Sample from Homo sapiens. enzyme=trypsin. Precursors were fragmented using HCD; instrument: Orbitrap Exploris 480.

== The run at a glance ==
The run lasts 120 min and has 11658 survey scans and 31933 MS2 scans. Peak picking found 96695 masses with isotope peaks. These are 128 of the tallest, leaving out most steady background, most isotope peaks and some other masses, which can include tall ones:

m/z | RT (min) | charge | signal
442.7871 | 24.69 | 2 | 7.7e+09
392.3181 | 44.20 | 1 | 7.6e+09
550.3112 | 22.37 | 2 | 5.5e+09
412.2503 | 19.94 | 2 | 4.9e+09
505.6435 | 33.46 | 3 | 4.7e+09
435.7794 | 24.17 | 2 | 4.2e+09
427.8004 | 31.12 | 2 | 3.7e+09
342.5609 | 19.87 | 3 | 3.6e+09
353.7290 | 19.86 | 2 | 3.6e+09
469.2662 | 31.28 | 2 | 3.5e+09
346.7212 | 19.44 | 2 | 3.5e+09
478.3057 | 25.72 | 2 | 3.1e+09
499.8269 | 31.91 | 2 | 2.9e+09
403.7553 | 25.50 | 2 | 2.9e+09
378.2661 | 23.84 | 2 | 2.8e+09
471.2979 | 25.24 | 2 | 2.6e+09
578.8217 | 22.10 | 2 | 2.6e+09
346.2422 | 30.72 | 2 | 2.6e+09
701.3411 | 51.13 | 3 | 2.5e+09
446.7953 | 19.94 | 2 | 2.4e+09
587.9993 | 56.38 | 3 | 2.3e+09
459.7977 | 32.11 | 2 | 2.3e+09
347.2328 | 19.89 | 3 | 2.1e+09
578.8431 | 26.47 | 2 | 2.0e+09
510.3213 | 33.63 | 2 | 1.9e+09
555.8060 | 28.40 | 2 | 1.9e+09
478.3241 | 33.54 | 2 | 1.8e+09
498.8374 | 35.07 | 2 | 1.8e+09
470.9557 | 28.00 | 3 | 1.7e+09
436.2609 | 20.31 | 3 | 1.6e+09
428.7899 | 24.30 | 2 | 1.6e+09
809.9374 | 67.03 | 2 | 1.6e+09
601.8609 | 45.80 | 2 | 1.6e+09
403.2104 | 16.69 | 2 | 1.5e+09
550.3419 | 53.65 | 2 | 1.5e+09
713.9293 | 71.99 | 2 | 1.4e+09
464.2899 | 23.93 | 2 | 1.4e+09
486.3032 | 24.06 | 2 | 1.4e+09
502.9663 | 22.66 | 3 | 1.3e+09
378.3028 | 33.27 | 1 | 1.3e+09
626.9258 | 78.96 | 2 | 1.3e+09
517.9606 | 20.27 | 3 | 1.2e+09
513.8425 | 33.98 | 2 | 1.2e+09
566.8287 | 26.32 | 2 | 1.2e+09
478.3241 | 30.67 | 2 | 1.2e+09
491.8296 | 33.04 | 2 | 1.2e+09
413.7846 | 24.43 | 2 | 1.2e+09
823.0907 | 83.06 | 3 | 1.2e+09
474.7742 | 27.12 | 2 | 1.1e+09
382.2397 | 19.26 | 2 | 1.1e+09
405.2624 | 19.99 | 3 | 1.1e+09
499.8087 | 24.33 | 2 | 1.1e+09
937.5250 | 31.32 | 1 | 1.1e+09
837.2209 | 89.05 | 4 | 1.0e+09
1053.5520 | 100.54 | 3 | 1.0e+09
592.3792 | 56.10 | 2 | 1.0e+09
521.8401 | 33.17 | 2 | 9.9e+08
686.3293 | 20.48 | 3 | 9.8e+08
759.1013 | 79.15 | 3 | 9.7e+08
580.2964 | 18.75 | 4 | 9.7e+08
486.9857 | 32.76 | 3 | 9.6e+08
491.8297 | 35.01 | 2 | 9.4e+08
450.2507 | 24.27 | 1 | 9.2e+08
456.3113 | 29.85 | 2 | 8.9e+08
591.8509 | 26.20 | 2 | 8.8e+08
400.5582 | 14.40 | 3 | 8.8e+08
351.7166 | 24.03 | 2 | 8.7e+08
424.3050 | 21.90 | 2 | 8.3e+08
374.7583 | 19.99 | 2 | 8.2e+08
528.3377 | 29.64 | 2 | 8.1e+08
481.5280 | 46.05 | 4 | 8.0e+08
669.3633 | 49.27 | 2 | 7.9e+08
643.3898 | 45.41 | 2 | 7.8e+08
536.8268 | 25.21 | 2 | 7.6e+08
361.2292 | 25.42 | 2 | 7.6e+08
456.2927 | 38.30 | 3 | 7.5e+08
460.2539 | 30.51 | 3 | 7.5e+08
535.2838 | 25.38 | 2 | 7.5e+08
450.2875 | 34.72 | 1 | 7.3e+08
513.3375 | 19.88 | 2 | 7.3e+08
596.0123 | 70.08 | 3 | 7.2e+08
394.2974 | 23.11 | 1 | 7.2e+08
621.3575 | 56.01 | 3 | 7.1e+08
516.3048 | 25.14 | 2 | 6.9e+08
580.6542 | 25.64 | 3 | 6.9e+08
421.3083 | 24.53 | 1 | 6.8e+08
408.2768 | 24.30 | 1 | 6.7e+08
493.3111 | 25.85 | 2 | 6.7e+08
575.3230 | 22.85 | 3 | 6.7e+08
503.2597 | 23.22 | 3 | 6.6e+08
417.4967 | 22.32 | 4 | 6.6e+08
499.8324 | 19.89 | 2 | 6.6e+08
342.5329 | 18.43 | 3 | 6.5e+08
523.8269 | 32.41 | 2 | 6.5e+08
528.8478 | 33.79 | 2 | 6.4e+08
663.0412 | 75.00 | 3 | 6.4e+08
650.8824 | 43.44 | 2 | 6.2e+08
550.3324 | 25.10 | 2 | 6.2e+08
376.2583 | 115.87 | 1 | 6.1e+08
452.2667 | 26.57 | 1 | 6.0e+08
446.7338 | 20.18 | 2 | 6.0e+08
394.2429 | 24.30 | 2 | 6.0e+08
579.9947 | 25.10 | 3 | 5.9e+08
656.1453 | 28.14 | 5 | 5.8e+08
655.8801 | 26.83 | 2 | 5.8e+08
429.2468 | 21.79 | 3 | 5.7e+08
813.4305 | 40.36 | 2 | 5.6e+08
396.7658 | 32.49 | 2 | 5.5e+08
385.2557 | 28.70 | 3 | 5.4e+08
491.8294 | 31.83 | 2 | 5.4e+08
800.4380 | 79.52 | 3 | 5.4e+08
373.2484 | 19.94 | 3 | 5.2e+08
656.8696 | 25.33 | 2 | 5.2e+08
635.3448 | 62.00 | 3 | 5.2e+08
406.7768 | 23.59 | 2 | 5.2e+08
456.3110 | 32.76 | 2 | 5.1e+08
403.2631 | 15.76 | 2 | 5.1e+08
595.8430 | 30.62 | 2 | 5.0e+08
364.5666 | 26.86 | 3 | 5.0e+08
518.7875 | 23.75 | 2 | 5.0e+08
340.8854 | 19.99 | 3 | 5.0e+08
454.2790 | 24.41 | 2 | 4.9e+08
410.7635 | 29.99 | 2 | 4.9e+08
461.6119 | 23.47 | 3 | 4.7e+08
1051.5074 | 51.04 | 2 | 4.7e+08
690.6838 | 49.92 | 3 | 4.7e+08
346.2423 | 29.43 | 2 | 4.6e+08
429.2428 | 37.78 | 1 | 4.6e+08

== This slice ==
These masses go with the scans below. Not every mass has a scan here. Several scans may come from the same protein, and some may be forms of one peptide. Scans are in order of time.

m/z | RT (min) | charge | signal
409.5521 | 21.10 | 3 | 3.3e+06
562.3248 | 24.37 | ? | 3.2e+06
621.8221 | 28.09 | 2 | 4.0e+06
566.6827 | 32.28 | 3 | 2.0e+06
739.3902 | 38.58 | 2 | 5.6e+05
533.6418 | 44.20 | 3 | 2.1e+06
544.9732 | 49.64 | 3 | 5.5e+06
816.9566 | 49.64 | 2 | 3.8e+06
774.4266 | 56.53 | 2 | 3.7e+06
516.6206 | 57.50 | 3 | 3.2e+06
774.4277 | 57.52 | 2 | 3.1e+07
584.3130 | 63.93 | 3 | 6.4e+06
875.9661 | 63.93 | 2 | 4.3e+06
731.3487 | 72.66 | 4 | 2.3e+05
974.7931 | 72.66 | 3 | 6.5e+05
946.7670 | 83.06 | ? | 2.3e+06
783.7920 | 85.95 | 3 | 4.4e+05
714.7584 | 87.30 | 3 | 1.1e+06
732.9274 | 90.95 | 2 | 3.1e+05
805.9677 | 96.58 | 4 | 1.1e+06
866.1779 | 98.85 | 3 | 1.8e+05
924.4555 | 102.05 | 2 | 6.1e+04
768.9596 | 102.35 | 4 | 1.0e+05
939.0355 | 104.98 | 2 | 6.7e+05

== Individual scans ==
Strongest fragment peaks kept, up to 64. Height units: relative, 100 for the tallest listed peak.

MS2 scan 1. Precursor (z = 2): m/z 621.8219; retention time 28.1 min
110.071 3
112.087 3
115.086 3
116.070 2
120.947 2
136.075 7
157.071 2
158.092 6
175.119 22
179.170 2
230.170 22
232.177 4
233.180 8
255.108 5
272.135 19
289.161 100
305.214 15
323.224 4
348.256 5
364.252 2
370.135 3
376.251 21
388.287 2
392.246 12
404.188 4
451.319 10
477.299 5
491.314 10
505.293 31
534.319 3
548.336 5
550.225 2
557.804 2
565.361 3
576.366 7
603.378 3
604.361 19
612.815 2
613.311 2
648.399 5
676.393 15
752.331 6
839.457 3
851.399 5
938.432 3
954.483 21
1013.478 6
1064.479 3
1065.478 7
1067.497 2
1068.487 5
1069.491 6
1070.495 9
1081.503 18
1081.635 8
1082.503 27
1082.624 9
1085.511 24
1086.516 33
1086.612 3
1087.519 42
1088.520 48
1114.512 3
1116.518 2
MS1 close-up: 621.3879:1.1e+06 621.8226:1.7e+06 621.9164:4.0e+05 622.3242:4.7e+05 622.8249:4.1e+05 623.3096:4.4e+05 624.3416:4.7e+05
Peak labels: y1 +R at 175.119, y2 +N at 289.161, y3 +D at 404.188, y6 +GQY at 752.331, y7 +V at 851.399, b1 +(tmtpro)-S at 392.246, b2 +V at 491.314, b3 +G at 548.336, b4 +Q at 676.393, b5 +Y at 839.457, b6 +D at 954.483, y1-17 at 158.092, y2-17 at 272.135, y4-17 at 550.225, a1 at 364.252, a4 at 648.399, prec-18^2+ at 612.815, prec-17^2+ at 613.311, immonium R-17 at 112.087, immonium Y at 136.075, cleaved tag at 305.214
Candidates, best first:
1) (tmtpro)-SVGQYDNR	very high, 99%
Source protein: cAMP-dependent protein kinase type II-alpha regulatory subunit (PRKAR2A, P13861)

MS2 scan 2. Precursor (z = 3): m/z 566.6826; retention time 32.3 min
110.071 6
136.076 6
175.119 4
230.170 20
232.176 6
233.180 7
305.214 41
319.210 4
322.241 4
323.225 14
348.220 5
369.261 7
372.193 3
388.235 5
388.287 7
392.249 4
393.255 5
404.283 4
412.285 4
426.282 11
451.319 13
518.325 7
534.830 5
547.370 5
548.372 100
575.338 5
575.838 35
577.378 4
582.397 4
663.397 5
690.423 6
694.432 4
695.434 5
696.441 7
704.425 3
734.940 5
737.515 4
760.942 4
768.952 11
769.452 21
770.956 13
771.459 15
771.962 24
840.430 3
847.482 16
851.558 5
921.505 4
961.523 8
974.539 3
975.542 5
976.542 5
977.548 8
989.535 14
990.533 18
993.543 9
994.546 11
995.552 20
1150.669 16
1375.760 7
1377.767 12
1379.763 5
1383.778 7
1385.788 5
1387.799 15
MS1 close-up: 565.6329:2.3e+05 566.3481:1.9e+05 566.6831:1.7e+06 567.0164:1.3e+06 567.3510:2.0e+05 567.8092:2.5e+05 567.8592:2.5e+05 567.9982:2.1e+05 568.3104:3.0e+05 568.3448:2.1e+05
Peak labels: y1 +K(tmtpro) at 451.319, y2 +P at 548.372, y3 +D at 663.397, y5 +PS at 847.482, y6 +N at 961.523, b1 +(tmtpro)-K(tmtpro) at 737.515, b1^2+ at 369.261, b2 +N at 851.558, b2^2+ at 426.282, b4^2+ +PS at 518.325, b5 +D at 1150.669, b5^2+ at 575.838, cleaved tag at 305.214
Candidates, best first:
1) (tmtpro)-K(tmtpro)NPSDPK(tmtpro)	high, 95%
Source protein: Delta(14)-sterol reductase LBR (LBR, Q14739)

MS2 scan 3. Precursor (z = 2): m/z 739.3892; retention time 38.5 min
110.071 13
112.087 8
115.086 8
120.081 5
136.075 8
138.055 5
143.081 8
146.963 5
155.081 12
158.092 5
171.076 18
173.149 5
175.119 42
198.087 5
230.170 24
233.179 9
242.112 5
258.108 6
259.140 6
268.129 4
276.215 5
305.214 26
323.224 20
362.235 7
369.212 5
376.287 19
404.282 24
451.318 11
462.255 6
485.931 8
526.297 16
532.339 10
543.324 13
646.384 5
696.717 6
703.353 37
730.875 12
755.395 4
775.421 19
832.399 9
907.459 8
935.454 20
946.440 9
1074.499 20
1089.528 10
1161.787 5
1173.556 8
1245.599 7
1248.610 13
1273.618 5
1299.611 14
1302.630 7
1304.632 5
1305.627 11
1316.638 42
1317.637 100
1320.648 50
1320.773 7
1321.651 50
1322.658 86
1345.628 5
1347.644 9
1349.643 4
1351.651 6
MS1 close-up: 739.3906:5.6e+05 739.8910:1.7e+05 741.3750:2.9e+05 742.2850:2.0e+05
Peak labels: y1 +R at 175.119, y5 at 543.324, y6 +C(cam) at 703.353, y7 +E at 832.399, y8 +N at 946.440, y9 +Q at 1074.499, b1 +(tmtpro)-V at 404.282, b2 +Q at 532.339, b3 +N at 646.384, b4 +E at 775.421, b5 +C(cam) at 935.454, b7 +PG at 1089.528, y1-17 at 158.092, y2-17 at 259.140, y5-17 at 526.297, a1 at 376.287, a5 at 907.459, prec-17^2+ at 730.875, int. PGIT at 369.212, immonium R-17 at 112.087, cleaved tag at 305.214
Candidates, best first:
1) (tmtpro)-VQNEC(cam)PGITR	very high, 99%
Source protein: Carboxypeptidase N catalytic chain (CPN1, P15169)

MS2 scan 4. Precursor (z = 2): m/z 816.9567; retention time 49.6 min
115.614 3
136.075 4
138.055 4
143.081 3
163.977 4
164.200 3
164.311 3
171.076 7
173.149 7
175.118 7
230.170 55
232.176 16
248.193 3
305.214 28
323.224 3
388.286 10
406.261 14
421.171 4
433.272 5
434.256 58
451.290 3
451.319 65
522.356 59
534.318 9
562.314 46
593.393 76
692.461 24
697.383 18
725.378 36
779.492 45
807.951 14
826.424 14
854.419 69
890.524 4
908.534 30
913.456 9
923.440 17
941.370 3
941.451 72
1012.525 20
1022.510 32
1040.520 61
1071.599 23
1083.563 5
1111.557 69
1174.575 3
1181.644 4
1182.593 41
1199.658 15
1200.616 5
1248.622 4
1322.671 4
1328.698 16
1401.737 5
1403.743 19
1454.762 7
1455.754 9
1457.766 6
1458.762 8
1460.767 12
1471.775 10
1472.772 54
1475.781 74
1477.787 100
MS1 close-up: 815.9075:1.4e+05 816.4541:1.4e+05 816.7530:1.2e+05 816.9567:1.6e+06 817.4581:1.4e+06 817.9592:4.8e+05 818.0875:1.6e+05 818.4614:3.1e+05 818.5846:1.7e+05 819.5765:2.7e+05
Peak labels: y1 +K(tmtpro) at 451.319, y2 +A at 522.356, y3 +A at 593.393, y4 +V at 692.461, y5 +S at 779.492, y6 +E at 908.534, y7 +Y at 1071.599, y8 +Q at 1199.658, b1 +(tmtpro)-Q(deam) at 434.256, b2 +Q at 562.314, b3 +Y at 725.378, b4 +E at 854.419, b5 +S at 941.451, b6 +V at 1040.520, b7 +A at 1111.557, b8 +A at 1182.593, y6-18 at 890.524, y8-18 at 1181.644, b5-18 at 923.440, b6-18 at 1022.510, a1 at 406.261, a2 at 534.318, a3 at 697.383, a4 at 826.424, a5 at 913.456, a6 at 1012.525, a7 at 1083.563, prec-18^2+ at 807.951, int. AA at 143.081, int. QYE at 421.171, immonium Y at 136.075, cleaved tag at 305.214
Candidates, best first:
1) (tmtpro)-Q(deam)QYESVAAK(tmtpro)	very high, 99%
Source protein: Vimentin (VIM, P08670)

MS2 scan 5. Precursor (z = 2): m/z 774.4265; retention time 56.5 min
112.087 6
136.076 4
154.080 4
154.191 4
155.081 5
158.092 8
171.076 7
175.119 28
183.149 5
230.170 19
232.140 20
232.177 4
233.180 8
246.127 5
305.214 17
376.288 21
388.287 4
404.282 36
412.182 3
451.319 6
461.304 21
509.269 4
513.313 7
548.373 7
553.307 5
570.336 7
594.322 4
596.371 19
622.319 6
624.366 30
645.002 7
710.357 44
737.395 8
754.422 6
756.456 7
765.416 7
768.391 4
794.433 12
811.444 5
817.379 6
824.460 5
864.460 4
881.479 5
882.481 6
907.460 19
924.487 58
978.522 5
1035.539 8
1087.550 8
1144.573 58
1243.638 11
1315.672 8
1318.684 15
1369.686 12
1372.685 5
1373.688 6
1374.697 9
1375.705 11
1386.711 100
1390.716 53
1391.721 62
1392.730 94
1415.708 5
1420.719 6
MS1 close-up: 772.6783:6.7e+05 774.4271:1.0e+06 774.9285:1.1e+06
Peak labels: y1 +R at 175.119, y5 at 513.313, y6 +G at 570.336, y8 +PS at 754.422, y9 +G at 811.444, y10 +P(ox) at 924.487, y11 +Y at 1087.550, y12 +G at 1144.573, b1 +(tmtpro)-V at 404.282, b2 +G at 461.304, b3 +Y at 624.366, b5 +P(ox)G at 794.433, b7 +PS at 978.522, b8 +G at 1035.539, y1-17 at 158.092, y6-17 at 553.307, y8-17 at 737.395, y10-17 at 907.460, a1 at 376.288, a3 at 596.371, prec-18^2+ at 765.416, int. P(ox)GPSG at 412.182, int. PSGPLG at 509.269, immonium R-17 at 112.087, immonium Y at 136.076, cleaved tag at 305.214
Candidates, best first:
1) (tmtpro)-VGYP(ox)GPSGPLGAR	high, 90%
Source protein: Complement C1q subcomponent subunit A (C1QA, P02745)

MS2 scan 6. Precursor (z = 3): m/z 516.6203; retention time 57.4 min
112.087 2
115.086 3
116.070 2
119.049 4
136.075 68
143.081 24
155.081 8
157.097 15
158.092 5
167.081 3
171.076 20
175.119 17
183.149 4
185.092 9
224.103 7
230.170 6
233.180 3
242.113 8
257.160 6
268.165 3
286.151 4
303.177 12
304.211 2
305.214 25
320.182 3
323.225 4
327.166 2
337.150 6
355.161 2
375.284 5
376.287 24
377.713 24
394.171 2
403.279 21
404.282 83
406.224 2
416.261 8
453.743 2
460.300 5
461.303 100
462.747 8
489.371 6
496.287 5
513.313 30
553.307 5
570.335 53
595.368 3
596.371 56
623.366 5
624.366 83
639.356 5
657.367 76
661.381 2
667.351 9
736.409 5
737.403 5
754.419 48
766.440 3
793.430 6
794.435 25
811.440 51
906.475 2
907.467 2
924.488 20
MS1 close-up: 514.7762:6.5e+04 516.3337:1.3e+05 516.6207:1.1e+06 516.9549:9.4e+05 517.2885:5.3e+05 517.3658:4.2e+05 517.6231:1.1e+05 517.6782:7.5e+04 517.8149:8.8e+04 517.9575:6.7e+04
Same neutral mass as scan 5, at another charge. The peaks in common include scan 5's b3, b5, y1, y5, y6, y8, y9 and y10.
Peak labels: y1 +R at 175.119, y3 +GA at 303.177, y4 +L at 416.261, y5 +P at 513.313, y5^2+ at 257.160, y6 +G at 570.335, y7 +S at 657.367, y8 +P at 754.419, y8^2+ at 377.713, y9 +G at 811.440, y9^2+ at 406.224, y10 +P(ox) at 924.488, y10^2+ at 462.747, b1 +(tmtpro)-V at 404.282, b2 +G at 461.303, b3 +Y at 624.366, b5 +P(ox)G at 794.435, y1-17 at 158.092, y3-17 at 286.151, y5-17 at 496.287, y6-17 at 553.307, y7-18 at 639.356, y7-18^2+ at 320.182, y8-18 at 736.409, y9-18 at 793.430, y10-18 at 906.475, y10-17 at 907.467, y10-18^2+ at 453.743, a1 at 376.287, a3 at 596.371, a5 at 766.440, int. P(ox)G-28 at 143.081, int. GP at 155.081, int. PS-28 at 157.097, int. PS-18 at 167.081, int. P(ox)G at 171.076, int. PS at 185.092, int. GPS-18 at 224.103, int. GPS at 242.113, int. GPL at 268.165, int. P(ox)GPS at 355.161, immonium R-17 at 112.087, immonium Y at 136.075, cleaved tag at 305.214
Candidates, best first:
1) (tmtpro)-VGYP(ox)GPSGPLGAR	high, 90%
Source protein: Complement C1q subcomponent subunit A (C1QA, P02745)

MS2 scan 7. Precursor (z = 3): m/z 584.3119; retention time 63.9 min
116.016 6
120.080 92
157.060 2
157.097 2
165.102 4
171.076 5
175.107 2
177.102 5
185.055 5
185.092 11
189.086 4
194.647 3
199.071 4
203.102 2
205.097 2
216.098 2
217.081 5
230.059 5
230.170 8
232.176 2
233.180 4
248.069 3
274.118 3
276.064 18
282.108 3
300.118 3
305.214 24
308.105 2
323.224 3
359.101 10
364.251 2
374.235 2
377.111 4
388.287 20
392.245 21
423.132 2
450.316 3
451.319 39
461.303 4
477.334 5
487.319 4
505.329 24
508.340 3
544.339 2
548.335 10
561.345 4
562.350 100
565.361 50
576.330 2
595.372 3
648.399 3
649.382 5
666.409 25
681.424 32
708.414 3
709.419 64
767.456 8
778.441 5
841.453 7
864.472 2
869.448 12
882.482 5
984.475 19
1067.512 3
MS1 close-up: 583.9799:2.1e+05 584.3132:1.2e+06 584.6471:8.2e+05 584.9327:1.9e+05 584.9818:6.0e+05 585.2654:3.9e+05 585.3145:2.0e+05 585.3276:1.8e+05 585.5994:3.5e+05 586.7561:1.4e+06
Peak labels: y1 +K(tmtpro) at 451.319, y2 +N at 565.361, y3 +T at 666.409, y4 +T at 767.456, y5 +D at 882.482, b1 +(tmtpro)-S at 392.245, b2 +L at 505.329, b3 +G at 562.350, b4 +F at 709.419, b5 +C(cam) at 869.448, b6 +D at 984.475, y2-17 at 548.335, y3-18 at 648.399, y3-17 at 649.382, y5-18 at 864.472, b2-18 at 487.319, b3-18 at 544.339, b7-18 at 1067.512, a1 at 364.251, a2 at 477.334, a4 at 681.424, a5 at 841.453, int. TT-28 at 175.107, int. GF-28 at 177.102, int. TT-18 at 185.092, int. DT-28 at 189.086, int. DT-18 at 199.071, int. TT at 203.102, int. GF at 205.097, int. TN at 216.098, int. DT at 217.081, int. C(cam)D-28 at 248.069, int. C(cam)D at 276.064, int. FC(cam) at 308.105, int. C(cam)DT-18 at 359.101, int. C(cam)DT at 377.111, int. FC(cam)D at 423.132, immonium F at 120.080, cleaved tag at 305.214
Candidates, best first:
1) (tmtpro)-SLGFC(cam)DTTNK(tmtpro)	very high, 99%
Source protein: Complement C1q subcomponent subunit A (C1QA, P02745)

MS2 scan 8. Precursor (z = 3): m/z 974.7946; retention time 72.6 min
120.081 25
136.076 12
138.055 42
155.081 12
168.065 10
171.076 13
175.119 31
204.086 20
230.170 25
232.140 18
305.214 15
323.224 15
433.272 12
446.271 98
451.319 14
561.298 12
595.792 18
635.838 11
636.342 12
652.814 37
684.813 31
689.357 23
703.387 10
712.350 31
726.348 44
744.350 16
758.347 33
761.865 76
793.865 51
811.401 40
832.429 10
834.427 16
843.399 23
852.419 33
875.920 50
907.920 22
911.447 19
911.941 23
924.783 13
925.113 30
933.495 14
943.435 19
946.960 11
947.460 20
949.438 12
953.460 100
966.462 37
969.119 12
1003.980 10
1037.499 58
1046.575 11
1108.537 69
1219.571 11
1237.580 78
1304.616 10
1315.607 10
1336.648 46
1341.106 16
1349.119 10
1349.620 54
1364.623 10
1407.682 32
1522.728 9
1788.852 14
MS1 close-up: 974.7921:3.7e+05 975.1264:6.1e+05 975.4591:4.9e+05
Peak labels: y1 +R at 175.119, y2 +G at 232.140, y4 +TI at 446.271, y5 +D at 561.298, y6 +Q at 689.357, y7 +Y at 852.419, y8 +N at 966.462, y9 +A at 1037.499, y10 +A at 1108.537, y11 +E at 1237.580, y12 +V at 1336.648, y13 +A at 1407.682, b1 +(tmtpro)-Q at 433.272, b8^2+ at 684.813, b9^2+ +F at 758.347, b10^2+ +A at 793.865, b11^2+ +V at 843.399, b12^2+ +E at 907.920, b13^2+ +A at 943.435, y8-17 at 949.438, y11-18 at 1219.571, b3-17 at 703.387, b4-17 at 832.429, b8-64 at 1304.616, b10-64 at 1522.728, prec-64^3+ at 953.460, prec-17^3+ at 969.119, immonium F at 120.081, immonium Y at 136.076, cleaved tag at 305.214
Candidates, best first:
1) (tmtpro)-QMREM(ox)EENFAVEAANYQDTIGR	very high, 98%
Source protein: Vimentin (VIM, P08670)

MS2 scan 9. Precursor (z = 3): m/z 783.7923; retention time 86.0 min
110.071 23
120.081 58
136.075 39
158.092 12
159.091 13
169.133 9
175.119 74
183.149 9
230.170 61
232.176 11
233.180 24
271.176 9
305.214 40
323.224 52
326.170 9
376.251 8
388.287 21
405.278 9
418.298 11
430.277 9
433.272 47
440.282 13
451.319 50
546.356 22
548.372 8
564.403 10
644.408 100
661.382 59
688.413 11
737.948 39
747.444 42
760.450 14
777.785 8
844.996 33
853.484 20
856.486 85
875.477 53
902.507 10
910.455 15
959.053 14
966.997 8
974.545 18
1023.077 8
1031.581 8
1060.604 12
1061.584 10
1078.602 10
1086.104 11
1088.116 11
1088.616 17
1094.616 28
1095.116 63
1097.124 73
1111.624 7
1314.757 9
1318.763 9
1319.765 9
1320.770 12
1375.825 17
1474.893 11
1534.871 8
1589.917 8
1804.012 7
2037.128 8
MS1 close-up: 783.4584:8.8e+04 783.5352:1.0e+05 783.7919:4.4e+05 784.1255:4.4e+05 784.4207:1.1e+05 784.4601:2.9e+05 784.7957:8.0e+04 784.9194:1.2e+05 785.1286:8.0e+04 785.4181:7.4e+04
Peak labels: y1 +R at 175.119, y4 +AAL at 430.277, y6 +LT at 644.408, y8 +PD at 856.486, y10 +SK(tmtpro) at 1375.825, y10^2+ at 688.413, y11 +V at 1474.893, y11^2+ at 737.948, y12 +D at 1589.917, y13^2+ +V at 844.996, y14 +D at 1804.012, y14^2+ at 902.507, y15^2+ +I at 959.053, b1 +(tmtpro)-Q at 433.272, b2 +I at 546.356, b3 +D at 661.382, b4 +V at 760.450, b5 +D at 875.477, b6 +V at 974.545, b7 +S at 1061.584, b8^2+ +K(tmtpro) at 747.444, b10^2+ +PD at 853.484, b14^2+ at 1031.581, y1-17 at 158.092, y2-17 at 271.176, b14-17^2+ at 1023.077, a1 at 405.278, prec-18^3+ at 777.785, int. PDL at 326.170, cleaved tag at 305.214
Candidates, best first:
1) (tmtpro)-QIDVDVSK(tmtpro)PDLTAALR	very high, 99%
Source protein: Vimentin (VIM, P08670)

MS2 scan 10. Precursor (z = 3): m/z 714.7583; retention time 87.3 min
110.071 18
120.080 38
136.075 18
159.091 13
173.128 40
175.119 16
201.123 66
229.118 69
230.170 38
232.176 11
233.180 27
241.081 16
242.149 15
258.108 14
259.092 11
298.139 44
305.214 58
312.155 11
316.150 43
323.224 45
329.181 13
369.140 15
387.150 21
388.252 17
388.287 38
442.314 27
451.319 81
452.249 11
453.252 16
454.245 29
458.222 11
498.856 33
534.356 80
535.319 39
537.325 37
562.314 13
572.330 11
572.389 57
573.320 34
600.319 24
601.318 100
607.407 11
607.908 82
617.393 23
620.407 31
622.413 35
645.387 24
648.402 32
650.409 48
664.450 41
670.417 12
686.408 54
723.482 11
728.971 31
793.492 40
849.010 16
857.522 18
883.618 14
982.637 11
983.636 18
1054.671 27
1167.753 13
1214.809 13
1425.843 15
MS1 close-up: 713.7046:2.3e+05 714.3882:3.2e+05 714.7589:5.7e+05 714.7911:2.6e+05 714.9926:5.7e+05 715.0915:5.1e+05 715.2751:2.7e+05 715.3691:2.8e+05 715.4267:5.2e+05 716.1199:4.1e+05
Peak labels: y1 +K(tmtpro) at 451.319, y2 +K(tmtpro) at 883.618, y2^2+ at 442.314, y3^2+ +L at 498.856, y4^2+ +F at 572.389, y5 +A at 1214.809, y5^2+ at 607.908, y6^2+ +I at 664.450, y7^2+ +E at 728.971, y8^2+ +E at 793.492, y9^2+ +Q at 857.522, b2 +VE at 229.118, b3 +S at 316.150, y9-17^2+ at 849.010, b3-18 at 298.139, a2 at 201.123, int. SLQ at 329.181, int. QEE-18 at 369.140, int. QEE at 387.150, int. ESLQ at 458.222, immonium F at 120.080, cleaved tag at 305.214
Candidates, best first:
1) VESLQEEIAFLK(tmtpro)K(tmtpro)	very high, 99%
Source protein: Vimentin (VIM, P08670)

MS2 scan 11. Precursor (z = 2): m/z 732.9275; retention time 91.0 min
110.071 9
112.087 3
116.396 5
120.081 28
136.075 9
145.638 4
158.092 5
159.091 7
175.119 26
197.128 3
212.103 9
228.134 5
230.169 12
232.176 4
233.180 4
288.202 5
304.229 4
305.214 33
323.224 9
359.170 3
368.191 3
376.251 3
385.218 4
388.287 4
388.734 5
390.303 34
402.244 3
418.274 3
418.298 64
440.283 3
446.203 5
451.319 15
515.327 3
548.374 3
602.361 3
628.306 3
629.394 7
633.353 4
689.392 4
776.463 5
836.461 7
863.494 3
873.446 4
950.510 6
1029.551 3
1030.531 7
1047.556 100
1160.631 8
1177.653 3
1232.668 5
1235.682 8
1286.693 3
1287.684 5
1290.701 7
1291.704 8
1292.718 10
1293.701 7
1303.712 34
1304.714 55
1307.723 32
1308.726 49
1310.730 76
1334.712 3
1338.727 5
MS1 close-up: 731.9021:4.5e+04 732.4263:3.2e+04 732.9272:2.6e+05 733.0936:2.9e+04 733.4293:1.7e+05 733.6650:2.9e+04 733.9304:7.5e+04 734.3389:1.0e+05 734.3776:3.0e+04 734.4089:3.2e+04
Peak labels: y1 +R at 175.119, y2 +L at 288.202, y3 +N at 402.244, y4 +L at 515.327, y5 +S at 602.361, y6 +S at 689.392, y7 +F at 836.461, y9 +PN at 1047.556, b1 +(tmtpro)-L at 418.298, b3 +PN at 629.394, b4 +F at 776.463, b5 +S at 863.494, b8 +SLN at 1177.653, y1-17 at 158.092, y3-17 at 385.218, y9-18 at 1029.551, y9-17 at 1030.531, b8-17 at 1160.631, a1 at 390.303, int. PN at 212.103, int. LN at 228.134, int. PNF at 359.170, int. PNFS at 446.203, immonium R-17 at 112.087, immonium F at 120.081, cleaved tag at 305.214
Candidates, best first:
1) (tmtpro)-LPNFSSLNLR	very high, 99%
Source protein: Vimentin (VIM, P08670)

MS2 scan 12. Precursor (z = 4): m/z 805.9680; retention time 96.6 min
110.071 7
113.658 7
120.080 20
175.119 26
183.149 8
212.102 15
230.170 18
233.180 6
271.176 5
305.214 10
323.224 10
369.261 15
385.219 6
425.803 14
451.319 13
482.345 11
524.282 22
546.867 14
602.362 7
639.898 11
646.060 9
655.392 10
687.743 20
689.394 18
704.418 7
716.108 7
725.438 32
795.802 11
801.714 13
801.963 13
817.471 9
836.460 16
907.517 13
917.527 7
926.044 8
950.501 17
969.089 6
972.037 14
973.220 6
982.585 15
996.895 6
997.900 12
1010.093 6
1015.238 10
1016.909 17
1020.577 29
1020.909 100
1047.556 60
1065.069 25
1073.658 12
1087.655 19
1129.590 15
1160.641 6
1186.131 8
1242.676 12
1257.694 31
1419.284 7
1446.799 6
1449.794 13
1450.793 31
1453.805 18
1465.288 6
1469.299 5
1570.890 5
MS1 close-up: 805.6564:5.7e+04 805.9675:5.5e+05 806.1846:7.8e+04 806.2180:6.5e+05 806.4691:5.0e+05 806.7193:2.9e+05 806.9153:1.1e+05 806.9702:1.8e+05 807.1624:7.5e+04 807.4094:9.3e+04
Compared with scan 11, the neutral mass is about 1756.00 Da heavier. Recurring here: that scan's y1, y5, y6, y7 and y9.
Peak labels: y1 +R at 175.119, y5 at 602.362, y6 +S at 689.394, y7 +F at 836.460, y8 +N at 950.501, y9 +P at 1047.556, y9^2+ at 524.282, y10 +L at 1160.641, y11 +P at 1257.694, y14 +ISL at 1570.890, y16^2+ +SR at 907.517, y17^2+ +E at 972.037, y19^2+ +GE at 1065.069, y20^2+ +E at 1129.590, y21^2+ +L at 1186.131, y22^2+ +L at 1242.676, b1^2+ +(tmtpro)-K(tmtpro) at 369.261, b2^2+ +L at 425.803, b3^2+ +L at 482.345, b4^2+ +E at 546.867, b6^2+ +GE at 639.898, b7^2+ +E at 704.418, b11^2+ at 926.044, b12^2+ +L at 982.585, b12^3+ at 655.392, b13^3+ +P at 687.743, b14^2+ +L at 1087.655, b14^3+ at 725.438, b16^3+ +PN at 795.802, y2-17 at 271.176, y3-17 at 385.219, b9-17^2+ at 817.471, b11-17^2+ at 917.527, prec-17^4+ at 801.714, int. PN at 212.102, immonium F at 120.080, cleaved tag at 305.214, prec-17^4+ 13C at 801.963
Candidates, best first:
1) (tmtpro)-K(tmtpro)LLEGEESRISLPLPNFSSLNLR	very high, 99%
Source protein: Vimentin (VIM, P08670)

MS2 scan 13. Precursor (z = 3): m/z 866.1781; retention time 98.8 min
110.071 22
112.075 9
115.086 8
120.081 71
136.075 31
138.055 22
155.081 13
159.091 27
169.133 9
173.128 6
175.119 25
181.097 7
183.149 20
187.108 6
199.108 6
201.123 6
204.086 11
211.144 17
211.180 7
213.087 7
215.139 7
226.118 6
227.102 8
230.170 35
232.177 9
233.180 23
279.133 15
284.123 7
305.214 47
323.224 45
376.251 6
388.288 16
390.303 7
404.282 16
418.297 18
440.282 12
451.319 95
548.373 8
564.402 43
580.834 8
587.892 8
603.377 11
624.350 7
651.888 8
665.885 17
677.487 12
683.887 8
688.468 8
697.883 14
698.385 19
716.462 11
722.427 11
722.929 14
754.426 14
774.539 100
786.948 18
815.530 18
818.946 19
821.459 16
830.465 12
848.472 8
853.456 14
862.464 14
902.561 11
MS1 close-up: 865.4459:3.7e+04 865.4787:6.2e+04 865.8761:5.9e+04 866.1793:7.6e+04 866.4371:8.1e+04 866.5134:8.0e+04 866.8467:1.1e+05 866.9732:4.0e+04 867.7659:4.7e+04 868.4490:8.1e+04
Peak labels: y1 +K(tmtpro) at 451.319, y2 +L at 564.402, y3 +L at 677.487, y4 +P at 774.539, b4^2+ at 580.834, b5^2+ +S at 624.350, b6^2+ +F at 697.883, b7^2+ +I at 754.426, b8^2+ +E at 818.946, b9^2+ +S at 862.464, y12-17^2+ at 848.472, b9-18^2+ at 853.456, immonium F at 120.081, cleaved tag at 305.214, b6^2+ 13C at 698.385
Candidates, best first:
1) (tmtpro)-K(tmtpro)M(ox)FESFIESVPLLK(tmtpro)	very high, 99%
Source protein: cAMP-dependent protein kinase type II-alpha regulatory subunit (PRKAR2A, P13861)

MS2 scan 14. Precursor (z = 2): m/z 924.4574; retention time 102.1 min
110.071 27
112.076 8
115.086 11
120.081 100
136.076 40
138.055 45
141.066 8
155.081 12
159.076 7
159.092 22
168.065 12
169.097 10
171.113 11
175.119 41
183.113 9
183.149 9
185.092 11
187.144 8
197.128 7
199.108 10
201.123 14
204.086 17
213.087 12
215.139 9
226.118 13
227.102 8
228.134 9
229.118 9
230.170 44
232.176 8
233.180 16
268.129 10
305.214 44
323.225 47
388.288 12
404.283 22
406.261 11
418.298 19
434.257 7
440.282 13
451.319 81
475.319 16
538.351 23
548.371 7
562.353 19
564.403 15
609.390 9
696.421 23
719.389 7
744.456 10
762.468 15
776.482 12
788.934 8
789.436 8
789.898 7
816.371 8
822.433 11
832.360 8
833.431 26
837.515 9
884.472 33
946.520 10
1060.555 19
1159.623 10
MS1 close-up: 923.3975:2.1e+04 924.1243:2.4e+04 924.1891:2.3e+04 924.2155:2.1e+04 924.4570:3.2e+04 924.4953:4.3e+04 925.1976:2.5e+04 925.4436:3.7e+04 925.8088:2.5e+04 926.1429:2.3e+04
Peak labels: nothing assigned
Candidates, best first: no peptide assigned

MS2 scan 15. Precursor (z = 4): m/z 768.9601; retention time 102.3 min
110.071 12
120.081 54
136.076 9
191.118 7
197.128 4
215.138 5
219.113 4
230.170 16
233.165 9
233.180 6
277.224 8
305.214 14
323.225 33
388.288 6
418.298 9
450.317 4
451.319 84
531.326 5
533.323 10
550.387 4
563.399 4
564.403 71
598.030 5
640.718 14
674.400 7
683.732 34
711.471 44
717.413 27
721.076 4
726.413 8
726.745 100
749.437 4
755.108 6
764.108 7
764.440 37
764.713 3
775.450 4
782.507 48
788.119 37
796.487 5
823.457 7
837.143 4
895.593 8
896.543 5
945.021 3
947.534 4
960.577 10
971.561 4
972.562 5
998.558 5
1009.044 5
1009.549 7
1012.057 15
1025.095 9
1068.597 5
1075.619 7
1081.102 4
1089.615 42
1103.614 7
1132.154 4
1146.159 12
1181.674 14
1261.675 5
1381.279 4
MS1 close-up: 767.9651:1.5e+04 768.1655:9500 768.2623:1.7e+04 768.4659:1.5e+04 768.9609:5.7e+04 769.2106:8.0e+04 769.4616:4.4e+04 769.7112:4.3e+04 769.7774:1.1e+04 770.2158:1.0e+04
Peak labels: y1 +K(tmtpro) at 451.319, y2 +L at 564.403, y3 +F at 711.471, y4 +A at 782.507, y5 +I at 895.593, b1 +(tmtpro)-L at 418.298, b2 +D at 533.323, b4 +LE at 775.450, b8^2+ at 796.487, b8^3+ at 531.326, b10^2+ +SL at 896.543, b10^3+ at 598.030, b11^2+ +Q at 960.577, b11^3+ at 640.718, b12^2+ +E at 1025.095, b12^3+ at 683.732, b13^2+ +E at 1089.615, b13^3+ at 726.745, b14^2+ +I at 1146.159, b14^3+ at 764.440, b15^2+ +A at 1181.674, b15^3+ at 788.119, b16^3+ +F at 837.143, b13-17^2+ at 1081.102, int. AF-28 at 191.118, int. AF at 219.113, immonium F at 120.081, cleaved tag at 305.214
Candidates, best first:
1) (tmtpro)-LDLERK(tmtpro)VESLQEEIAFLK(tmtpro)	very high, 99%
Source protein: Vimentin (VIM, P08670)

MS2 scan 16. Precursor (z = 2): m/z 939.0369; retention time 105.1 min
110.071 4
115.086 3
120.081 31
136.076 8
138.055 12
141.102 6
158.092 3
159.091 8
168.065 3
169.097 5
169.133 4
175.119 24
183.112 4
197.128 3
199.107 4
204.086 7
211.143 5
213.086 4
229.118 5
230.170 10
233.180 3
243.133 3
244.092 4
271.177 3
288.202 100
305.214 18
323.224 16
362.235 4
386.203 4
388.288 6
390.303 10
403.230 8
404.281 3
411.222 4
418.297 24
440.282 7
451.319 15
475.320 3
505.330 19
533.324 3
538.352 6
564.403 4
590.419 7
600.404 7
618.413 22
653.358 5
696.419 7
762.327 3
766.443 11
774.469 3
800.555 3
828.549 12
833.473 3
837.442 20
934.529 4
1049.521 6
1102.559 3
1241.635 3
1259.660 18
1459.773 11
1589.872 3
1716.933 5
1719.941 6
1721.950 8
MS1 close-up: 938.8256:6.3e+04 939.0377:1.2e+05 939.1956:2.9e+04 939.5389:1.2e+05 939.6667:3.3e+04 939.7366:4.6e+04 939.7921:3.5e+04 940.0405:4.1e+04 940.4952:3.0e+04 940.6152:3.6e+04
Compared with scan 11, the neutral mass is about 412.22 Da heavier. Shared peaks include scan 11's b1, y1 and y2. Shifted by that mass: that scan's b8 to 1589.872 (b12 here), y9 to 1459.773 (y13 here).
Peak labels: y1 +R at 175.119, y2 +L at 288.202, y3 +N(deam) at 403.230, y7 at 837.442, y9 +PN(deam) at 1049.521, y11 +PL at 1259.660, y13 +SL at 1459.773, b1 +(tmtpro)-I at 418.297, b2 +S at 505.330, b3 +L at 618.413, b5 +PL at 828.549, b12 at 1589.872, y1-17 at 158.092, y2-17 at 271.177, y3-17 at 386.203, b3-18 at 600.404, a1 at 390.303, a3 at 590.419, a5 at 800.555, int. LP at 211.143, int. PN(deam) at 213.086, int. LN(deam) at 229.118, immonium F at 120.081, cleaved tag at 305.214
Candidates, best first:
1) (tmtpro)-ISLPLPN(deam)FSSLN(deam)LR	very high, 98%
Source protein: Vimentin (VIM, P08670)

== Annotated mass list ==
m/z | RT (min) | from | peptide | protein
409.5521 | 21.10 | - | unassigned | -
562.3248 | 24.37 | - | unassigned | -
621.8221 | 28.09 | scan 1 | (tmtpro)-SVGQYDNR | PRKAR2A
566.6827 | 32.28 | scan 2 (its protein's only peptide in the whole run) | (tmtpro)-K(tmtpro)NPSDPK(tmtpro) | LBR (rests on one peptide)
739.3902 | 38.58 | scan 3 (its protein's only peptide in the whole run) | (tmtpro)-VQNEC(cam)PGITR | CPN1 (rests on one peptide)
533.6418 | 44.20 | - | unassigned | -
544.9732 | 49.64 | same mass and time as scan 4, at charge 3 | (tmtpro)-Q(deam)QYESVAAK(tmtpro) | VIM
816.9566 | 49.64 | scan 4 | (tmtpro)-Q(deam)QYESVAAK(tmtpro) | VIM
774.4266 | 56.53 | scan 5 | (tmtpro)-VGYP(ox)GPSGPLGAR | C1QA
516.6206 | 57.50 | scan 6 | (tmtpro)-VGYP(ox)GPSGPLGAR | C1QA
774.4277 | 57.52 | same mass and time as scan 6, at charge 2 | (tmtpro)-VGYP(ox)GPSGPLGAR | C1QA
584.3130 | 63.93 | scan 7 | (tmtpro)-SLGFC(cam)DTTNK(tmtpro) | C1QA
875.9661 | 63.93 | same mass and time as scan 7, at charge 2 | (tmtpro)-SLGFC(cam)DTTNK(tmtpro) | C1QA
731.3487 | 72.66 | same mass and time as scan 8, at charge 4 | (tmtpro)-QMREM(ox)EENFAVEAANYQDTIGR | VIM
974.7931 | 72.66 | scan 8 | (tmtpro)-QMREM(ox)EENFAVEAANYQDTIGR | VIM
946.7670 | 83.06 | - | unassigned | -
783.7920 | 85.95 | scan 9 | (tmtpro)-QIDVDVSK(tmtpro)PDLTAALR | VIM
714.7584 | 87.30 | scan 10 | VESLQEEIAFLK(tmtpro)K(tmtpro) | VIM
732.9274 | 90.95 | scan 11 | (tmtpro)-LPNFSSLNLR | VIM
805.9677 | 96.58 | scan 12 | (tmtpro)-K(tmtpro)LLEGEESRISLPLPNFSSLNLR | VIM
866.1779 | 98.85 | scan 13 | (tmtpro)-K(tmtpro)M(ox)FESFIESVPLLK(tmtpro) | PRKAR2A
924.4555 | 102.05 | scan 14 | unassigned | -
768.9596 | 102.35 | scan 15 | (tmtpro)-LDLERK(tmtpro)VESLQEEIAFLK(tmtpro) | VIM
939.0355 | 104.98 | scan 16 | (tmtpro)-ISLPLPN(deam)FSSLN(deam)LR | VIM

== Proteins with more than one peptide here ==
- Scans 1 and 13: 2 peptides of cAMP-dependent protein kinase type II-alpha regulatory subunit (PRKAR2A, P13861). These scans cover residues 196-203 and 250-263 of its 404 residues.
- Scans 4, 8, 9, 10, 11, 12, 15 and 16: 8 peptides of Vimentin (VIM, P08670). These scans cover residues 218-236, 255-270, 274-282, 343-364 and 402-424 of its 466 residues.
- Scans 5, 6 and 7: 2 peptides of Complement C1q subcomponent subunit A (C1QA, P02745). These scans cover residues 82-94 and 186-195 of its 245 residues.